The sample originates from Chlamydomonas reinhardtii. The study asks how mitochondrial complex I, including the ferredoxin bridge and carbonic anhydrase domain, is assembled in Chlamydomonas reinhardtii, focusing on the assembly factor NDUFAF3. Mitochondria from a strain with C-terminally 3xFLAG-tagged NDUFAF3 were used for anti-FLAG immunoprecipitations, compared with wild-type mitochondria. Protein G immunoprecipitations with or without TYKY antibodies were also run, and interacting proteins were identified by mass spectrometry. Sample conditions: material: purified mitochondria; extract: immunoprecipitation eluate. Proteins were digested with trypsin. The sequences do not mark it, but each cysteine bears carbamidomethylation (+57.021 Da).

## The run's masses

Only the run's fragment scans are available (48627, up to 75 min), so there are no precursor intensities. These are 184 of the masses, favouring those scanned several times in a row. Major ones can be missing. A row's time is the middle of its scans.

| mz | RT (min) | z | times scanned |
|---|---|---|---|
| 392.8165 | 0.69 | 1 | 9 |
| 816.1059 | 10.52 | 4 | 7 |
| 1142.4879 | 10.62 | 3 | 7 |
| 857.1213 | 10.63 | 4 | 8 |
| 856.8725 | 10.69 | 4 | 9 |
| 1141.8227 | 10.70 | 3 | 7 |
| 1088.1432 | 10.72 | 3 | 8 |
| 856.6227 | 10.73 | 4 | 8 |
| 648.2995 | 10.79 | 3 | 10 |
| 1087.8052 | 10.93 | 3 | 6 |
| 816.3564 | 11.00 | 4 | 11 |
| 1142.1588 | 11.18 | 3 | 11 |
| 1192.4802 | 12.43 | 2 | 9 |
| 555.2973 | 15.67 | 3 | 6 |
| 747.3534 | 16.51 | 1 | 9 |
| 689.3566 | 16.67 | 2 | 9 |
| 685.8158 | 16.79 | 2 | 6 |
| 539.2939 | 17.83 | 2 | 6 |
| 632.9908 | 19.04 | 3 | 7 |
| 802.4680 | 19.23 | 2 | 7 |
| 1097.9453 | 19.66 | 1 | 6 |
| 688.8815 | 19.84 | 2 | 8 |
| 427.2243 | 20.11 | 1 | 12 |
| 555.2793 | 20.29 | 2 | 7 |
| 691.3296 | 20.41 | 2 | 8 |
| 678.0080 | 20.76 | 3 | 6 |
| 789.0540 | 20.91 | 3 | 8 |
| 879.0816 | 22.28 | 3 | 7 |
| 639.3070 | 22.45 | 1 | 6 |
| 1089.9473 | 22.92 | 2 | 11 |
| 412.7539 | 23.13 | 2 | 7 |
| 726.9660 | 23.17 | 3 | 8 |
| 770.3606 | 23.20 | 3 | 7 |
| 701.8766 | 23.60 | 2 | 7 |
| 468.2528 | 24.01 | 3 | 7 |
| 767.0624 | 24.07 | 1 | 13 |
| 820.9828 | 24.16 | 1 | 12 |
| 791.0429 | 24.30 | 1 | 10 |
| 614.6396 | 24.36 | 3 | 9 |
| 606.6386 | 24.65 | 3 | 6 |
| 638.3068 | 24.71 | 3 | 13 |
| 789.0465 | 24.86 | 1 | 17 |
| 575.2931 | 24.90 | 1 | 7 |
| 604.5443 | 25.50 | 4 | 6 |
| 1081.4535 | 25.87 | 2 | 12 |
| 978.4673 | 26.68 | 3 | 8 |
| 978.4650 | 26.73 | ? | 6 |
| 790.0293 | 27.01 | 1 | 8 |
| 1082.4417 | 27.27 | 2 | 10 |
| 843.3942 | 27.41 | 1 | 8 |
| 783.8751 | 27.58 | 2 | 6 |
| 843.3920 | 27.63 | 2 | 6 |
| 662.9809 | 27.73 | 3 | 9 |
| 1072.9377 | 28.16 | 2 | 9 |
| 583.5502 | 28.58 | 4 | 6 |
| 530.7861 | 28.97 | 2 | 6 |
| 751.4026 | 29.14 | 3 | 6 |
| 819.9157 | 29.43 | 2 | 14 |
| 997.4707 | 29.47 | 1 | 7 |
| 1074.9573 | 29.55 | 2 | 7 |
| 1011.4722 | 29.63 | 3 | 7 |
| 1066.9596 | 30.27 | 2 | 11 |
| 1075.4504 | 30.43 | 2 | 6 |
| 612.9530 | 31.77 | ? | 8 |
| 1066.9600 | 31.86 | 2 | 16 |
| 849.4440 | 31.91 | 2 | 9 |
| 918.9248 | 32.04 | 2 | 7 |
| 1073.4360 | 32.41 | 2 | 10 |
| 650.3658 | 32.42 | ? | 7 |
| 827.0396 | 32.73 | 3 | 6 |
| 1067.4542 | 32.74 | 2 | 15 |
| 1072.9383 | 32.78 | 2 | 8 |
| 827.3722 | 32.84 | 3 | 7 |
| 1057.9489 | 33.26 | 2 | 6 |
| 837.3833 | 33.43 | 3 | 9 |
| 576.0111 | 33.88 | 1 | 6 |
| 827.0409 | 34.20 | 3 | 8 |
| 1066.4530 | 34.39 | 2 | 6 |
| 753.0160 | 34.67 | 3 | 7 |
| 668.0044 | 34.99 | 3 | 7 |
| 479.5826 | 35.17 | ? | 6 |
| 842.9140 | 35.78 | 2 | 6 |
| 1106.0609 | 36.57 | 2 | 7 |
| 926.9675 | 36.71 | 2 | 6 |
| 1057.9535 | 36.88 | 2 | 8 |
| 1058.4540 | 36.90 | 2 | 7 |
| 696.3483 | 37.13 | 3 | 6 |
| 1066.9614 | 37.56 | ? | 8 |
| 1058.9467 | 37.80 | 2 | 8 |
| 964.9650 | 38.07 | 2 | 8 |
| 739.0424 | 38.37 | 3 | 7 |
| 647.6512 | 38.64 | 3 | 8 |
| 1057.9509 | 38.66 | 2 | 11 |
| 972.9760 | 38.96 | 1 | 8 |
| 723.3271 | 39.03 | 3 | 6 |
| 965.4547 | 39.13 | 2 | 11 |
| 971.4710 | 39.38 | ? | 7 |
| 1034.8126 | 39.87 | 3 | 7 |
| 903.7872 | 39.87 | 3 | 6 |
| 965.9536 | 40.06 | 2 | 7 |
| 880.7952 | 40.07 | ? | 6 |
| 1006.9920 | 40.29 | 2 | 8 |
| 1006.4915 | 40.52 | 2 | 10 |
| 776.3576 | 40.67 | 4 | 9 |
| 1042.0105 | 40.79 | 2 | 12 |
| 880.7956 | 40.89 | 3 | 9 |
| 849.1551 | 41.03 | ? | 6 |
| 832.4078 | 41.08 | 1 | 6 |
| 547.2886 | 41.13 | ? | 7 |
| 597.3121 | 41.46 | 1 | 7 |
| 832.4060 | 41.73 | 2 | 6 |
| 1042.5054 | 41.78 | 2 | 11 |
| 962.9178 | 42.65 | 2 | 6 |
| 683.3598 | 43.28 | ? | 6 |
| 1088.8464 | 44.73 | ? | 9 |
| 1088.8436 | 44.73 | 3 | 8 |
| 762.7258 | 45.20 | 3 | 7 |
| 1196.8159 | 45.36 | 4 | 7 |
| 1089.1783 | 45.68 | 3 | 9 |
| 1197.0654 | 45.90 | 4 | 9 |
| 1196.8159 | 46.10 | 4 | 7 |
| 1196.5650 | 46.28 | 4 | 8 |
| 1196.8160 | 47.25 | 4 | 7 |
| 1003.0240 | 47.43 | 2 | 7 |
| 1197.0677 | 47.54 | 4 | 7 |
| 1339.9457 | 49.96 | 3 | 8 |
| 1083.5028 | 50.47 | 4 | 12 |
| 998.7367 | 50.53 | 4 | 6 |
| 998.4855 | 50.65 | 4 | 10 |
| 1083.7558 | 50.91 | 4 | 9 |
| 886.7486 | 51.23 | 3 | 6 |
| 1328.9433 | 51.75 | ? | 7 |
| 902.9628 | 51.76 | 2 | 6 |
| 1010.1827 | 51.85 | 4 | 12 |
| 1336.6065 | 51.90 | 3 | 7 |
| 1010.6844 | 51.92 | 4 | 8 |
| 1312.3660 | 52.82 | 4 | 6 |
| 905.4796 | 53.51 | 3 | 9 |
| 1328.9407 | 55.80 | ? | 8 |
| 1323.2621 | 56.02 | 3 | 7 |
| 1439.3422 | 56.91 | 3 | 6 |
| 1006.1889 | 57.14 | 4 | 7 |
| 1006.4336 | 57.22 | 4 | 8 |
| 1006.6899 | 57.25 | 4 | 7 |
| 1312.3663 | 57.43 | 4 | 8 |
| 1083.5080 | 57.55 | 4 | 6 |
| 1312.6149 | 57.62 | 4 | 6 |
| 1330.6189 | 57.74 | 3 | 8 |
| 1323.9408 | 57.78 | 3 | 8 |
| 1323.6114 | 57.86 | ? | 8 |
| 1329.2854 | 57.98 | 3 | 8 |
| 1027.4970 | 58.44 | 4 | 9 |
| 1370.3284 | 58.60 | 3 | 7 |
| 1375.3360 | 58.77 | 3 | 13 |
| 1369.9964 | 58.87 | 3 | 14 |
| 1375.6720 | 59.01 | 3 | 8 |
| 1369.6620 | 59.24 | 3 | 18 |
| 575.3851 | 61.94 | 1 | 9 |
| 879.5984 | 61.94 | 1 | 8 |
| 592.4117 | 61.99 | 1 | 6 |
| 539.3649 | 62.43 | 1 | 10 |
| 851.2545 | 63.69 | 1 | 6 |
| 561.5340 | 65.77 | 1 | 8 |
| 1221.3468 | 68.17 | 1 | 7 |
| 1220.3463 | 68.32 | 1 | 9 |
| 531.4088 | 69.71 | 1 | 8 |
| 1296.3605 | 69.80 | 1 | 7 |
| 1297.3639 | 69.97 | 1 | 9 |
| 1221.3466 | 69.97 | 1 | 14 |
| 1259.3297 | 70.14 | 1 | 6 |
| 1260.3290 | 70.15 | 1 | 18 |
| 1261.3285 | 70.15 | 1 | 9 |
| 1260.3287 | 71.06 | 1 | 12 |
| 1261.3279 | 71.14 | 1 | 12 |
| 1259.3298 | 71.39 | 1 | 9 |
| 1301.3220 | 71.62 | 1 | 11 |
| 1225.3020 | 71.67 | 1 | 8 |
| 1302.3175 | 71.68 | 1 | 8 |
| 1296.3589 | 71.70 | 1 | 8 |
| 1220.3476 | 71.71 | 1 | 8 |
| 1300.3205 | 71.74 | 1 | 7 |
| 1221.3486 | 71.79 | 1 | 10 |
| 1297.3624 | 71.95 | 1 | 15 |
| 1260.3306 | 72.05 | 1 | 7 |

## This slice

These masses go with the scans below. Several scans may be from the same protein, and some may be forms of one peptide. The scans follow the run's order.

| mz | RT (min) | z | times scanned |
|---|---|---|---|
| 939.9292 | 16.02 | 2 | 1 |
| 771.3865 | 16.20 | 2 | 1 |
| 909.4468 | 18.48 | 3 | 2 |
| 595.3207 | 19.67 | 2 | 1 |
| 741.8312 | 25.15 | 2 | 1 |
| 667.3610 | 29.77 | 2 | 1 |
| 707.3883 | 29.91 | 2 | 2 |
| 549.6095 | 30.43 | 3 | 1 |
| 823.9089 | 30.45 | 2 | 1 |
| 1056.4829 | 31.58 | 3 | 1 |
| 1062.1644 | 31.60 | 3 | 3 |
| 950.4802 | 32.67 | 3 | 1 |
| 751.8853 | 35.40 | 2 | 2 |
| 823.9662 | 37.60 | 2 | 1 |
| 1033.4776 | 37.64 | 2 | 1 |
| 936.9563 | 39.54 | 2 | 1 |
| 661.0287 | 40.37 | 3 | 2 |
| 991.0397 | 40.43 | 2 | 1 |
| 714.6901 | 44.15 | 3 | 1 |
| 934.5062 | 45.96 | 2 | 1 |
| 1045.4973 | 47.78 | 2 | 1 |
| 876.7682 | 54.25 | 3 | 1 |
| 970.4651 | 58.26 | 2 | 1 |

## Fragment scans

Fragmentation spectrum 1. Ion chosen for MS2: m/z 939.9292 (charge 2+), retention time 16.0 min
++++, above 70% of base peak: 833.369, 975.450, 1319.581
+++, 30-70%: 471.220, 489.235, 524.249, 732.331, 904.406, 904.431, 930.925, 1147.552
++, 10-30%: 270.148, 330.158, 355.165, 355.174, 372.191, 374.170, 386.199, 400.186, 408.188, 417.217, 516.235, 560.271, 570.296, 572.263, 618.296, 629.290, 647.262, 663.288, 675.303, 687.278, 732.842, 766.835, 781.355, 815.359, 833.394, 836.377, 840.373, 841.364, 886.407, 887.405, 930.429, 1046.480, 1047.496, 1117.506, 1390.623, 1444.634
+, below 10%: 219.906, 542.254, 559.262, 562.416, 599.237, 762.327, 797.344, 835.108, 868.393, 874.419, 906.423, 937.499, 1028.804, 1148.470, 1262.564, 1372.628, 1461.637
Peaks accounted for: 675.303 is y7 | 762.327 is y8 +S | 1147.552 is y13 | 1262.564 is y14 +D | 489.235 is b6 | 560.271 is b7 +A | 732.331 is b9 +GD | 833.369 is b10 +T | 904.406 is b11 +A | 975.450 is b12 +A | 1046.480 is b13 +A | 1117.506 is b14 +A | 1319.581 is b16 +SD | 1390.623 is b17 +A | 1461.637 is b18 +A | 887.405 is y10-NH3 | 1372.628 is y16-H2O | 1444.634 is y17-NH3 | 400.186 is b5-H2O | 471.220 is b6-H2O | 542.254 is b7-H2O | 815.359 is b10-H2O | 886.407 is b11-H2O | 930.925 is precursor-H2O++
Interpretation: ASSTAAAGDTAAAASDAADAGR (confidence 99%)
Source protein: 3'-5' exonuclease domain-containing protein (CHLRE_03g205350v5, A0A2K3DZ27)

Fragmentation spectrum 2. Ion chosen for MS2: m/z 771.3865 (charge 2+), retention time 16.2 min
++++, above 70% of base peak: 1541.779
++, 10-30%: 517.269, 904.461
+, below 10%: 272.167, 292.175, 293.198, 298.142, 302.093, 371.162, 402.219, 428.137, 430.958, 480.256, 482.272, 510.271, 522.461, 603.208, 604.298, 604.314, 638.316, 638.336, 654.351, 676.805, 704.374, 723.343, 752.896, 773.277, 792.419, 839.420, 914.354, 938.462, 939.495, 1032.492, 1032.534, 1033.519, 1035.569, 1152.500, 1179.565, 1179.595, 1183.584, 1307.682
Peaks accounted for: 517.269 is y5 | 604.298 is y6 +S | 904.461 is y9 +SNV | 1032.492 is y10 +Q | 1179.565 is y11 +F | 1307.682 is y12 +K | 654.351 is y12++ | 510.271 is b4 | 638.336 is b5 +Q | 839.420 is b7 +SN | 938.462 is b8 +V | 1541.779 is precursor
Interpretation: AYKFQSNVSPASSR (confidence 99%)
Source protein: Uncharacterized protein (CHLRE_14g615450v5, A0A2K3CXJ4)

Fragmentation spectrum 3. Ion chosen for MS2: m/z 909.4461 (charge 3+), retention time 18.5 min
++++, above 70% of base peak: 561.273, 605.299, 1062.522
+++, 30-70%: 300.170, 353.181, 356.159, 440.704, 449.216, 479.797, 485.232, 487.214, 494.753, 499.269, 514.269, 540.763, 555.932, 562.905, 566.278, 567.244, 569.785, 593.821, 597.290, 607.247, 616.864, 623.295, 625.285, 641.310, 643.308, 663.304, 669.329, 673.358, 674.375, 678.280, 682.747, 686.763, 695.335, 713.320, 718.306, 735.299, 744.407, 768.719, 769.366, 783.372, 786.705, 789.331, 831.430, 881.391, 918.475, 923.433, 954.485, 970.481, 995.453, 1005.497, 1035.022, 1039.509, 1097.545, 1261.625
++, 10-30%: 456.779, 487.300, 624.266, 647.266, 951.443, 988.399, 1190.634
Peaks accounted for: 487.300 is y5 | 673.358 is y7 +AD | 744.407 is y8 +A | 831.430 is y9 +S | 918.475 is y10 +S | 1005.497 is y11 +S | 1062.522 is y12 +G | 1261.625 is y15 +AGA | 695.335 is y17++ +AG | 641.310 is b5 | 769.366 is b6 +Q | 1039.509 is b9 +QAA | 970.481 is y24-H2O++ | 1035.022 is y25-NH3++ | 623.295 is b5-H2O | 624.266 is b5-NH3 | 951.443 is b8-NH3
Interpretation: QQQQQQQAAVAAGAGAGAGSSSAADAAAVR (confidence 90%)
Source protein: Uncharacterized protein (CHLRE_14g615450v5, A0A2K3CXJ4)

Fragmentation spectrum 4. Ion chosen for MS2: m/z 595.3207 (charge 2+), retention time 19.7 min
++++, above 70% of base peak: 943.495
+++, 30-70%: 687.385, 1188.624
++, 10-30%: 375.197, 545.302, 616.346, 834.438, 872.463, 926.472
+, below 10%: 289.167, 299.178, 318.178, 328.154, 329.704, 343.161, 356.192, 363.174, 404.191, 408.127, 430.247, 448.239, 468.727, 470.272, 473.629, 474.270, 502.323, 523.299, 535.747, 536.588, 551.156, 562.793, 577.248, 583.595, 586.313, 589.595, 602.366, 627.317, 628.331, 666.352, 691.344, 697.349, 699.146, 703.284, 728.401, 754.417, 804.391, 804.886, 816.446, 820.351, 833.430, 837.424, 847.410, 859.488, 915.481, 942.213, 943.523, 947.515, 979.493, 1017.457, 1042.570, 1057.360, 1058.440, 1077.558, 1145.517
Peaks accounted for: 474.270 is y4 | 545.302 is y5 +A | 616.346 is y6 +A | 687.385 is y7 +A | 872.463 is y9 +GQ | 943.495 is y10 +A | 1042.570 is y11 +V | 318.178 is b3 +FVA | 375.197 is b4 +G | 926.472 is y10-NH3 | 627.317 is b7-H2O | 586.313 is precursor-H2O++ | 356.192 is int VAGQ
Interpretation: FVAGQAAAVAER (confidence 99%)
Source protein: Uncharacterized protein (CHLRE_02g145850v5, A8J0X0)

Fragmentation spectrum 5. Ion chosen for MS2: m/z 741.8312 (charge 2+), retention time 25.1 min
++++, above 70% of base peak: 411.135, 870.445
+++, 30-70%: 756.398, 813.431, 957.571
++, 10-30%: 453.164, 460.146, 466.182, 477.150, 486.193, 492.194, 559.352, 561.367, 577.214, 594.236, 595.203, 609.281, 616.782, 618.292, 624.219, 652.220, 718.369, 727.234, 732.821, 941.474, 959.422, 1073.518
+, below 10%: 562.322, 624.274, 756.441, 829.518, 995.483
Peaks accounted for: 756.398 is y8 | 813.431 is y9 +G | 870.445 is y10 +G | 941.474 is y11 +A | 616.782 is y13++ +CM | 411.135 is b3 +SYC | 595.203 is b5-H2O | 652.220 is b6-H2O | 732.821 is precursor-H2O++
Interpretation: SYCMAGGPAALDGGR (confidence 90%)
Source protein: Uncharacterized protein (CHLRE_14g615450v5, A0A2K3CXJ4)

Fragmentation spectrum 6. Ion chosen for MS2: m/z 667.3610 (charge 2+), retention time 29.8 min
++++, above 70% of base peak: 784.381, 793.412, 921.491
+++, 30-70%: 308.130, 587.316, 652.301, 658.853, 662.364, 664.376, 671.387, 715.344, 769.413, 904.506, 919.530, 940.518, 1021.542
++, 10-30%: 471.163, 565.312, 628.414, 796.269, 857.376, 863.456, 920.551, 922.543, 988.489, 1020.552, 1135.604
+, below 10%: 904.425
Peaks accounted for: 565.312 is y5 | 664.376 is y6 +V | 793.412 is y7 +E | 921.491 is y8 +Q | 1020.552 is y9 +V | 769.413 is b7 | 658.853 is precursor-NH3++
Interpretation: VVDVQEVYGVAR (confidence 90%)
Source protein: 3'-5' exonuclease domain-containing protein (CHLRE_03g205350v5, A0A2K3DZ27)

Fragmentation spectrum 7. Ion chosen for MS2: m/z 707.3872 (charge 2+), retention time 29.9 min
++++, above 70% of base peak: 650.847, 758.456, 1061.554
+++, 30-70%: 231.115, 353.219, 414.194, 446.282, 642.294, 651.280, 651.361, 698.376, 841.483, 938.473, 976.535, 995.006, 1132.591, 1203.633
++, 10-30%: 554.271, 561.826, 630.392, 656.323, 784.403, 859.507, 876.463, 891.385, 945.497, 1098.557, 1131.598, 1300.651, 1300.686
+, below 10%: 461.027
Peaks accounted for: 630.392 is y6 | 758.456 is y7 +Q | 859.507 is y8 +T | 1061.554 is y10 +SD | 1132.591 is y11 +A | 1203.633 is y12 +A | 1300.686 is y13 +P | 650.847 is y13++ | 353.219 is b4 | 656.323 is b7 +SDT | 841.483 is y8-H2O | 698.376 is precursor-H2O++
Interpretation: LPAASDTQLASAIR (confidence 99%)
Source protein: Uncharacterized protein (CHLRE_12g530934v5, A8IVZ1)

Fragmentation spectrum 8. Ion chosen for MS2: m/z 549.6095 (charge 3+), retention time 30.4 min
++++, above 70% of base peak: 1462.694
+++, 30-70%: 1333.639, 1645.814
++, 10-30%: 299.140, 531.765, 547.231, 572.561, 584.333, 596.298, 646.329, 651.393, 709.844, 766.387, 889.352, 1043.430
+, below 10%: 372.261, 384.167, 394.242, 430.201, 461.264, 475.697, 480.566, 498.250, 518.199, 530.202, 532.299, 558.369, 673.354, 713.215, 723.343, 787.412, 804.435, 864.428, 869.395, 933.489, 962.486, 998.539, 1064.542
Peaks accounted for: 558.369 is y5 | 804.435 is y7 +MD | 933.489 is y8 +E | 531.765 is y9++ +E | 596.298 is y10++ +E | 1333.639 is y12 +AA | 1462.694 is y13 +E | 787.412 is y7-NH3 | 723.343 is y13-NH3++
Interpretation: AIEAAEEEMDAALKR (confidence 99%)
Source protein: Uncharacterized protein (CHLRE_10g461350v5, A0A2K3DBW7)

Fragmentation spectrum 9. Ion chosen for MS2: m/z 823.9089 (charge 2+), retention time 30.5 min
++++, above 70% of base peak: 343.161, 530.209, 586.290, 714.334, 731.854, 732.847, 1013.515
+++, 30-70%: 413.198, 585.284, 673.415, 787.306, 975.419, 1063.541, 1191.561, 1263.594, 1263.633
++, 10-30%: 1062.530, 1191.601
Peaks accounted for: 1062.530 is y9 | 1191.561 is y10 +E | 731.854 is y13++ +EAA | 585.284 is b6 | 714.334 is b7 +E
Interpretation: AIEAAEEEMDAALKR (confidence 90%)
Source protein: Uncharacterized protein (CHLRE_10g461350v5, A0A2K3DBW7)

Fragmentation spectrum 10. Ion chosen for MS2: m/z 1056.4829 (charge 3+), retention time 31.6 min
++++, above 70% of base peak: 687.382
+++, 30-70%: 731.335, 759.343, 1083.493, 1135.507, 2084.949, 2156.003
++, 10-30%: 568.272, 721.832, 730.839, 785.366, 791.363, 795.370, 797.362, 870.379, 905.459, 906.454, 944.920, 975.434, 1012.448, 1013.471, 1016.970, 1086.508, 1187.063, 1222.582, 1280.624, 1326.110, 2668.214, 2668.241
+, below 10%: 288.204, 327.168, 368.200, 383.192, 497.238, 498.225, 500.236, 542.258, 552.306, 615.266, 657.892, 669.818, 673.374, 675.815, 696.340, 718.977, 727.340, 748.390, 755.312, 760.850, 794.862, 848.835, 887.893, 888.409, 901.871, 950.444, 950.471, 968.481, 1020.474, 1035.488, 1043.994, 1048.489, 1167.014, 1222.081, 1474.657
Peaks accounted for: 288.204 is y2 +LR | 687.382 is y6 | 905.459 is y8 +SM | 1020.474 is y9 +D | 1135.507 is y10 +D | 730.839 is y13++ +PEV | 759.343 is y14++ +G | 794.862 is y15++ +A | 887.893 is y17++ +GE | 944.920 is y19++ +GG | 2084.949 is y21 +PV | 2156.003 is y22 +A | 2668.214 is y28 | 500.236 is b5 | 870.379 is b9 | 1012.448 is b11 +AA | 1083.493 is b12 +A | 888.409 is y8-NH3 | 721.832 is y13-H2O++ | 1326.110 is y28-NH3++ | 383.192 is int GPEV | 497.238 is int PVGGGE | 795.370 is y15++ M+1
Interpretation: ALGEEPEGSAAAPVGGGEAGPEVDDSMPQSSLR (confidence 90%)
Source protein: Uncharacterized protein (CHLRE_14g615450v5, A0A2K3CXJ4)

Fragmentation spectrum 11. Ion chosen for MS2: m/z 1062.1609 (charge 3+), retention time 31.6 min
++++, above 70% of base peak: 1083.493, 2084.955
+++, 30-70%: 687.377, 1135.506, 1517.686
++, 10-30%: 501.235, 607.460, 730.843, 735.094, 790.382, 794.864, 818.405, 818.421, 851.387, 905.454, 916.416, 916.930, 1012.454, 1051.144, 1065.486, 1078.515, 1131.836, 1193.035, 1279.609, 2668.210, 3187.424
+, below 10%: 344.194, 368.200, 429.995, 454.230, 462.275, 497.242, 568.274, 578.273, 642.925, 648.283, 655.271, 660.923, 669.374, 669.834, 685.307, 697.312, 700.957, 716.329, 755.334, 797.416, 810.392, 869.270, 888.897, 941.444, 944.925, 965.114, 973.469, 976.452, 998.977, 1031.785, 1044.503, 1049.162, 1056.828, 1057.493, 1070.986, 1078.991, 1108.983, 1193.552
Peaks accounted for: 462.275 is y4 | 687.377 is y6 +PQ | 344.194 is y6++ | 818.421 is y7 +M | 905.454 is y8 +S | 1135.506 is y10 +DD | 730.843 is y13++ +PEV | 1517.686 is y14 +G | 794.864 is y15++ +A | 916.416 is y18++ +GGE | 944.925 is y19++ +G | 1012.454 is b11 | 1083.493 is b12 +A | 669.374 is y6-H2O | 1065.486 is b12-H2O
Interpretation: ALGEEPEGSAAAP[Oxidation]VGGGEAGPEVDDSMPQSSLR isolated at M+1 (confidence 90%)
Source protein: Uncharacterized protein (CHLRE_14g615450v5, A0A2K3CXJ4)

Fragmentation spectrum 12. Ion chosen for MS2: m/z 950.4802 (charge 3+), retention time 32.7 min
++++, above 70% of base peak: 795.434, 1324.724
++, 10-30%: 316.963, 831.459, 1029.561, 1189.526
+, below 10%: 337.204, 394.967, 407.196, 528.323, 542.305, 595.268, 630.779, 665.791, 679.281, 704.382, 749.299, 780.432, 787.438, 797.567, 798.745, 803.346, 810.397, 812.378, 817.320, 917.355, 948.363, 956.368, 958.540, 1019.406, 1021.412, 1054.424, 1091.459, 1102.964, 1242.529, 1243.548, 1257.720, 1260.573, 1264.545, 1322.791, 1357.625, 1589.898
Peaks accounted for: 958.540 is y10 | 1029.561 is y11 +A | 1324.724 is y14 +PPT | 795.434 is y17++ +PPA | 948.363 is b11 | 1019.406 is b12 +A | 1189.526 is b14 +AV | 1260.573 is b15 +A | 1357.625 is b16 +P | 1242.529 is b15-H2O
Interpretation: AGMGAGASESEAAVAPPAPPTAPAGATATLTR (confidence 90%)
Source protein: 3'-5' exonuclease domain-containing protein (CHLRE_03g205350v5, A0A2K3DZ27)

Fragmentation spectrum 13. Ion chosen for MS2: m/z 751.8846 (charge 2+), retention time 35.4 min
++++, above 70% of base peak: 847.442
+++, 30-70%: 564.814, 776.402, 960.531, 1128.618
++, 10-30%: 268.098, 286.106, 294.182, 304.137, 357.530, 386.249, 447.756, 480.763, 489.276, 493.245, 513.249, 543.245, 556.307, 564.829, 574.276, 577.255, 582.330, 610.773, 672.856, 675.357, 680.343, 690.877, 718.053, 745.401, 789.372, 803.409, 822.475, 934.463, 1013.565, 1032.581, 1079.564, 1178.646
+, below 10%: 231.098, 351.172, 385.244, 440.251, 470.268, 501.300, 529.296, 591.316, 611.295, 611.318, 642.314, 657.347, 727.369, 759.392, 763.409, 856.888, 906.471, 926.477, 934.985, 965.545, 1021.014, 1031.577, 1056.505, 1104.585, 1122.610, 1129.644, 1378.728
Peaks accounted for: 489.276 is y5 | 675.357 is y6 +W | 776.402 is y7 +T | 847.442 is y8 +A | 960.531 is y9 +I | 480.763 is y9++ | 1031.577 is y10 +A | 1128.618 is y11 +P | 564.814 is y11++ | 543.245 is b6 | 727.369 is b8 +IA | 657.347 is y6-H2O | 759.392 is y7-NH3 | 1013.565 is y10-H2O | 556.307 is y11-NH3++ | 591.316 is y12-H2O++ | 286.106 is b3-H2O
Interpretation: DTSAPAIATWTAAAR (confidence 99%)
Source protein: Uncharacterized protein (CHLRE_14g615450v5, A0A2K3CXJ4)

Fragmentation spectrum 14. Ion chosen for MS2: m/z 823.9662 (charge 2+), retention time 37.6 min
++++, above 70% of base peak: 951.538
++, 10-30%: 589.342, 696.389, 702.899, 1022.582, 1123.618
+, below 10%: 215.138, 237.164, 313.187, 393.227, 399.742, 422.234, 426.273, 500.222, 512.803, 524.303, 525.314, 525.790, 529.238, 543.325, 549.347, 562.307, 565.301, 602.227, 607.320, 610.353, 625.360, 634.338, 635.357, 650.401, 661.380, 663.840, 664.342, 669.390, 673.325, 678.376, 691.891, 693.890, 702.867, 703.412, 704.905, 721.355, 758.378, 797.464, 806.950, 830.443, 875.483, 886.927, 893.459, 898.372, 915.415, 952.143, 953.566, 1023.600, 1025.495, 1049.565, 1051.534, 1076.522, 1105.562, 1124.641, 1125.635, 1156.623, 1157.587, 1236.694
Peaks accounted for: 797.464 is y7 | 951.538 is y9 +PG | 1022.582 is y10 +A | 1123.618 is y11 +T | 562.307 is y11++ | 1236.694 is y12 +L | 702.899 is y14++ +PA | 524.303 is b5 | 625.360 is b6 +T | 696.389 is b7 +A | 610.353 is y12-NH3++ | 693.890 is y14-H2O++ | 678.376 is b7-H2O | 215.138 is a2
Interpretation: ELPALTAPGPGQVQLR (confidence 90%)
Source protein: enoyl-[acyl-carrier-protein] reductase (CHLRE_01g035350v5, A0A2K3E708)

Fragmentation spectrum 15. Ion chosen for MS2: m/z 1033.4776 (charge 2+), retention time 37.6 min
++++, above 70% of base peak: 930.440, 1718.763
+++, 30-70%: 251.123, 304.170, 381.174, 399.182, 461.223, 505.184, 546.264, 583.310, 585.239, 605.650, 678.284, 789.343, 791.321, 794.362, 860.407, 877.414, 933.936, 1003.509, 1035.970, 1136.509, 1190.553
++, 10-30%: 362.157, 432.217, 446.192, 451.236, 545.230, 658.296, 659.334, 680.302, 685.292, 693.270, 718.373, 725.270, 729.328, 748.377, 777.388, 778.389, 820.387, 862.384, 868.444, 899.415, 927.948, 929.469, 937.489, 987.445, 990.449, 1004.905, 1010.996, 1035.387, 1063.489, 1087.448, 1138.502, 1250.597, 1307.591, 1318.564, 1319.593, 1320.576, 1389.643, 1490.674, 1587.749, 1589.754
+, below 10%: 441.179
Peaks accounted for: 432.217 is y4 | 930.440 is y9 | 1318.564 is y12 +EQM | 1389.643 is y13 +A | 1490.674 is y14 +T | 1587.749 is y15 +P | 794.362 is y15++ | 1718.763 is y16 +M | 748.377 is b7 | 877.414 is b8 +E | 1136.509 is b10 +QM | 461.223 is b4-H2O | 659.334 is b6-H2O | 987.445 is b9-H2O
Interpretation: TVFMPTAEQMPVCAAAGER (confidence 90%)
Source protein: Uncharacterized protein (CHLRE_02g145850v5, A8J0X0)

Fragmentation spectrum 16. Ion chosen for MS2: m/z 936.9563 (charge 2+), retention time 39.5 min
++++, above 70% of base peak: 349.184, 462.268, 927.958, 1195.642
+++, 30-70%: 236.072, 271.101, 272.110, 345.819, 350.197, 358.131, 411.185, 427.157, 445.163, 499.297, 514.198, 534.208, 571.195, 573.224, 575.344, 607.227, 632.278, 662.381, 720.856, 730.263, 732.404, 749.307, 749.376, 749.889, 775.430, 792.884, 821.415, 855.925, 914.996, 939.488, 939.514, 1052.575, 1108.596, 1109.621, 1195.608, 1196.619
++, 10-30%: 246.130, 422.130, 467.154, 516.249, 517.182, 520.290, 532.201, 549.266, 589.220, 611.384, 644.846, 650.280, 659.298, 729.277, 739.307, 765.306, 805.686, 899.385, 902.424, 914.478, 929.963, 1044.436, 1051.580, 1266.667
Peaks accounted for: 349.184 is y3 +SSR | 462.268 is y4 +L | 575.344 is y5 +L | 775.430 is y7 +AE | 1051.580 is y9 +IY | 1108.596 is y10 +G | 1195.642 is y11 +S | 1266.667 is y12 +A | 749.376 is y15++ +SSG | 792.884 is y16++ +S | 821.415 is y17++ +G | 607.227 is b8 | 765.306 is b10 +AS | 855.925 is y18-H2O++ | 271.101 is b4-H2O | 358.131 is b5-H2O | 445.163 is b6-H2O | 532.201 is b7-H2O | 589.220 is b8-H2O | 927.958 is precursor-H2O++
Interpretation: SGSGSSSGASGIYAELLSSR (confidence 99%)
Source protein: 3'-5' exonuclease domain-containing protein (CHLRE_03g205350v5, A0A2K3DZ27)

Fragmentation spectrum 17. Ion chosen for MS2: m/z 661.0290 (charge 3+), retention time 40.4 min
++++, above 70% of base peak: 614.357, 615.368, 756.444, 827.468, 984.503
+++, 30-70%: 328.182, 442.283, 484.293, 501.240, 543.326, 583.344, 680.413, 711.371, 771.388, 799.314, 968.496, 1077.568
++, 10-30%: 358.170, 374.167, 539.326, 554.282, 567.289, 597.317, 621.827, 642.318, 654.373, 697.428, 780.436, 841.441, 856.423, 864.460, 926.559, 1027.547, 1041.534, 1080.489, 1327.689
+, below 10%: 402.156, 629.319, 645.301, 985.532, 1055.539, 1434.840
Peaks accounted for: 442.283 is y4 | 543.326 is y5 +T | 614.357 is y6 +A | 756.444 is y8 +AA | 827.468 is y9 +A | 926.559 is y10 +V | 1327.689 is y15 | 583.344 is b6 | 654.373 is b7 +A | 984.503 is b11 | 1055.539 is b12 +A | 1027.547 is a12
Interpretation: LADVLAAADSGAVAAAATPAVR (confidence 90%)
Source protein: Uncharacterized protein (CHLRE_14g615450v5, A0A2K3CXJ4)

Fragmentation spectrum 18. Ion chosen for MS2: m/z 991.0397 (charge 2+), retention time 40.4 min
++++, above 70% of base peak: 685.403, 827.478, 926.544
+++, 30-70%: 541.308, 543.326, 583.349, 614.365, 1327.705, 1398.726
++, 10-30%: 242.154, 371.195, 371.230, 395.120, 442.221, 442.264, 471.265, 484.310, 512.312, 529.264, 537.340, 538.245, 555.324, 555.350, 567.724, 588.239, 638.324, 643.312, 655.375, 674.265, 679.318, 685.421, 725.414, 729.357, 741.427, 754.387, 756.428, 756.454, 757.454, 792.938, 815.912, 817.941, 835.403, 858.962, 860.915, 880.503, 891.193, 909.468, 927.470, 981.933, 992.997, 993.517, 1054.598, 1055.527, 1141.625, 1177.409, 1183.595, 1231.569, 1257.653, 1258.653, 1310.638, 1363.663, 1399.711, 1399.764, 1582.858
The same neutral mass as scan 17, at another charge and at about the same time. Shared peaks include scan 17's b6, b12, y5, y6, y8, y9, y10 and y15.
Peaks accounted for: 543.326 is y5 | 614.365 is y6 +A | 685.403 is y7 +A | 756.428 is y8 +A | 827.478 is y9 +A | 926.544 is y10 +V | 1054.598 is y12 +GA | 1141.625 is y13 +S | 1327.705 is y15 +AD | 1398.726 is y16 +A | 1582.858 is y18 +LA | 512.312 is b5 | 583.349 is b6 +A | 725.414 is b8 +AA | 927.470 is b10 +DS | 1055.527 is b12 +GA | 909.468 is b10-H2O | 555.350 is a6
Interpretation: LADVLAAADSGAVAAAATPAVR (confidence 99%)
Source protein: Uncharacterized protein (CHLRE_14g615450v5, A0A2K3CXJ4)

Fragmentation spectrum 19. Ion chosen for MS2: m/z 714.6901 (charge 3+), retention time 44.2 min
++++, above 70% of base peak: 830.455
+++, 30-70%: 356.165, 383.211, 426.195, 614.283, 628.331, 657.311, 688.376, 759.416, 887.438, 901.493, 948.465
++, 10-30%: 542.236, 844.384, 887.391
Peaks accounted for: 688.376 is y6 | 759.416 is y7 +A | 830.455 is y8 +A | 901.493 is y9 +A | 628.331 is y13++ | 887.391 is b7 | 426.195 is int PEGAA
Interpretation: CLAEWQVPEGAAAAPATLMR (confidence 90%)
Source protein: Uncharacterized protein (CHLRE_14g615450v5, A0A2K3CXJ4)

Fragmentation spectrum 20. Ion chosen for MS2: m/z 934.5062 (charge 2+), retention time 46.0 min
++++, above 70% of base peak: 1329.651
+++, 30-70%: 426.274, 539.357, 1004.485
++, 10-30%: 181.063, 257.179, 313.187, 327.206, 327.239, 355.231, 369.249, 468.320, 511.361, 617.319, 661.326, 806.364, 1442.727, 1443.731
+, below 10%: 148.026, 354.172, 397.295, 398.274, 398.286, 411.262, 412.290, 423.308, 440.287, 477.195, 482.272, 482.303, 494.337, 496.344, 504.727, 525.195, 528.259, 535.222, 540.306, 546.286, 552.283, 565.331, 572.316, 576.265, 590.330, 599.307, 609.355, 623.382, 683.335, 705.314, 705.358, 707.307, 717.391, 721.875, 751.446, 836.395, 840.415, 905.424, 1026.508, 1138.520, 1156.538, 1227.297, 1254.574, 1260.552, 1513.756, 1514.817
Peaks accounted for: 590.330 is y6 | 705.358 is y7 +D | 836.395 is y8 +M | 1004.485 is y10 +PA | 552.283 is y11++ +V | 1329.651 is y13 +PE | 1442.727 is y14 +L | 721.875 is y14++ | 1513.756 is y15 +A | 355.231 is b4 | 426.274 is b5 +A | 539.357 is b6 +L | 572.316 is y6-H2O | 327.239 is a4 | 511.361 is a6 | 313.187 is int AAVA
Interpretation: LAAVALPEVPAMDAGSLSR (confidence 90%)
Source protein: Uncharacterized protein (CHLRE_14g615450v5, A0A2K3CXJ4)

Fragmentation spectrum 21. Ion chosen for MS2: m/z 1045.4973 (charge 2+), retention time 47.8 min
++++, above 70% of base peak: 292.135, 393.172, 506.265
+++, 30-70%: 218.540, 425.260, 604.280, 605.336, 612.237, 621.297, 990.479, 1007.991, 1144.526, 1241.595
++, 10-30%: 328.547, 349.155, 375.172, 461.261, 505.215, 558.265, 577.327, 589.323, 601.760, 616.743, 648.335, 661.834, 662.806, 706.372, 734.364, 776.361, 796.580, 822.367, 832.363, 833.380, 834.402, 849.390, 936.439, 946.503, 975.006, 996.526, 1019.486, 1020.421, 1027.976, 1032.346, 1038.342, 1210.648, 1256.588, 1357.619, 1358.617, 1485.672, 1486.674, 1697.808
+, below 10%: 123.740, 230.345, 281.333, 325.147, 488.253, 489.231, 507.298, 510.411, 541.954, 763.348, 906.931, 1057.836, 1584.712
Peaks accounted for: 648.335 is y5 | 834.402 is y7 +AN[Deamidated] | 1144.526 is y9 +FY | 1241.595 is y10 +P | 621.297 is y10++ | 1485.672 is y12 +ED | 1584.712 is y13 +V | 1697.808 is y14 +L | 292.135 is b2 +YQ | 393.172 is b3 +T | 506.265 is b4 +L | 605.336 is b5 +V | 734.364 is b6 +E | 849.390 is b7 +D | 1256.588 is b10 +PFY | 375.172 is b3-H2O | 488.253 is b4-H2O | 489.231 is b4-NH3 | 832.363 is b7-NH3 | 706.372 is a6 | 1486.674 is y12 M+1
Interpretation: YQTLVEDPFYAN[Deamidated]DLICK (confidence 95%)
Source protein: Uncharacterized protein (CHLRE_01g010400v5, A8HP72)

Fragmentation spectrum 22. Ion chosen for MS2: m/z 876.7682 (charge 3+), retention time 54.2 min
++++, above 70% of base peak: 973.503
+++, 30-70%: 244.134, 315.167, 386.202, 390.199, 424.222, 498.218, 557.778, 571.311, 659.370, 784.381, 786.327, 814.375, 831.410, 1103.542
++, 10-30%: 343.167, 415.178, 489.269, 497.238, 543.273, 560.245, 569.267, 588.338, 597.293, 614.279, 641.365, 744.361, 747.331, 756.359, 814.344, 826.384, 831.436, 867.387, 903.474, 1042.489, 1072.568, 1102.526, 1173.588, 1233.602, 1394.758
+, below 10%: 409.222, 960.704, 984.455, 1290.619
Peaks accounted for: 390.199 is y4 | 489.269 is y5 +V | 588.338 is y6 +V | 659.370 is y7 +A | 831.410 is y9 +GD | 973.503 is y11 +AA | 1102.526 is y12 +E | 1173.588 is y13 +A | 571.311 is b6 | 1042.489 is b11 | 641.365 is y7-H2O
Interpretation: ATVEAVGDVAEAAGDVAEAAGDAVVDGAK (confidence 90%)
Source protein: Uncharacterized protein (CHLRE_14g632350v5, A0A2K3CYS9)

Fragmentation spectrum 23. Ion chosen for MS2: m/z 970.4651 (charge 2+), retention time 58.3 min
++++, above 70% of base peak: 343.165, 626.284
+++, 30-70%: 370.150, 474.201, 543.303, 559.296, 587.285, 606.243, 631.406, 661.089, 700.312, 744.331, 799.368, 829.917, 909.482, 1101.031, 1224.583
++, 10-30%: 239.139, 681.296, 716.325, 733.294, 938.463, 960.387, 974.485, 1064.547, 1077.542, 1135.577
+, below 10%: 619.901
Peaks accounted for: 631.406 is y5 | 909.482 is y7 +YD | 1224.583 is y10 +DEA | 799.368 is y13++ +MIE | 343.165 is b3 +DLN | 474.201 is b4 +M | 587.285 is b5 +I | 716.325 is b6 +E | 960.387 is b8 +DE
Interpretation: DLNMIEDEAYDLVLMR (confidence 90%)
Source protein: Uncharacterized protein (CHLRE_05g240800v5, A8J843)

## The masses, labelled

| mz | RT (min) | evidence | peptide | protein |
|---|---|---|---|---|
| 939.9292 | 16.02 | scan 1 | ASSTAAAGDTAAAASDAADAGR | 3'-5' exonuclease domain-containing protein (A0A2K3DZ27) |
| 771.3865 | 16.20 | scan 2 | AYKFQSNVSPASSR | Uncharacterized protein (A0A2K3CXJ4) |
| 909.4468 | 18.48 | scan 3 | QQQQQQQAAVAAGAGAGAGSSSAADAAAVR | Uncharacterized protein (A0A2K3CXJ4) |
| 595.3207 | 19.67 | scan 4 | FVAGQAAAVAER | Uncharacterized protein (A8J0X0) |
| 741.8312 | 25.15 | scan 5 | SYCMAGGPAALDGGR | Uncharacterized protein (A0A2K3CXJ4) |
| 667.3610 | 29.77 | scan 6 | VVDVQEVYGVAR | 3'-5' exonuclease domain-containing protein (A0A2K3DZ27) |
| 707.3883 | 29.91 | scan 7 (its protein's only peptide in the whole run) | LPAASDTQLASAIR | Uncharacterized protein (A8IVZ1) (rests on one peptide) |
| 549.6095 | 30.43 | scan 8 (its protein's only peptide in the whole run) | AIEAAEEEMDAALKR | Uncharacterized protein (A0A2K3DBW7) (rests on one peptide) |
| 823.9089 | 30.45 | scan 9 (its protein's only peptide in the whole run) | AIEAAEEEMDAALKR | Uncharacterized protein (A0A2K3DBW7) (rests on one peptide) |
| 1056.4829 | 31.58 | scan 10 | ALGEEPEGSAAAPVGGGEAGPEVDDSMPQSSLR | Uncharacterized protein (A0A2K3CXJ4) |
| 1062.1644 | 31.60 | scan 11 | ALGEEPEGSAAAP[Oxidation]VGGGEAGPEVDDSMPQSSLR isolated at M+1 | Uncharacterized protein (A0A2K3CXJ4) |
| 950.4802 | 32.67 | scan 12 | AGMGAGASESEAAVAPPAPPTAPAGATATLTR | 3'-5' exonuclease domain-containing protein (A0A2K3DZ27) |
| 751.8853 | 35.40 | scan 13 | DTSAPAIATWTAAAR | Uncharacterized protein (A0A2K3CXJ4) |
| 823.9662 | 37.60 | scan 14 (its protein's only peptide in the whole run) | ELPALTAPGPGQVQLR | enoyl-[acyl-carrier-protein] reductase (A0A2K3E708) (rests on one peptide) |
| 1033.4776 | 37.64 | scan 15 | TVFMPTAEQMPVCAAAGER | Uncharacterized protein (A8J0X0) |
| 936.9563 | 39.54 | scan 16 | SGSGSSSGASGIYAELLSSR | 3'-5' exonuclease domain-containing protein (A0A2K3DZ27) |
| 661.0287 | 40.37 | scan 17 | LADVLAAADSGAVAAAATPAVR | Uncharacterized protein (A0A2K3CXJ4) |
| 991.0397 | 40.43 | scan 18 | LADVLAAADSGAVAAAATPAVR | Uncharacterized protein (A0A2K3CXJ4) |
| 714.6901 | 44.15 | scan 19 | CLAEWQVPEGAAAAPATLMR | Uncharacterized protein (A0A2K3CXJ4) |
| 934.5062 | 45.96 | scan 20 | LAAVALPEVPAMDAGSLSR | Uncharacterized protein (A0A2K3CXJ4) |
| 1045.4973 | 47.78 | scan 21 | YQTLVEDPFYAN[Deamidated]DLICK | Uncharacterized protein (A8HP72) |
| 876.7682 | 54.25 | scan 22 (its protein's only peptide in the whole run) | ATVEAVGDVAEAAGDVAEAAGDAVVDGAK | Uncharacterized protein (A0A2K3CYS9) (rests on one peptide) |
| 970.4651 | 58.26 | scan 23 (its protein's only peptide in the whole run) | DLNMIEDEAYDLVLMR | Uncharacterized protein (A8J843) (rests on one peptide) |

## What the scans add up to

- Scans 1, 6, 12 and 16: 4 peptides of 3'-5' exonuclease domain-containing protein (CHLRE_03g205350v5, A0A2K3DZ27). These scans cover residues 261-282, 1880-1899, 2383-2394 and 2429-2460 of its 2566 residues.
- Scans 2, 3, 5, 10, 11, 13, 17, 18, 19 and 20: 8 peptides of Uncharacterized protein (CHLRE_14g615450v5, A0A2K3CXJ4). These scans cover residues 129-142, 365-394, 410-442, 453-467, 487-501, 669-687 and 757-798 of its 820 residues.
- Scans 4 and 15: 2 peptides of Uncharacterized protein (CHLRE_02g145850v5, A8J0X0). These scans cover residues 95-113 and 426-437 of its 475 residues.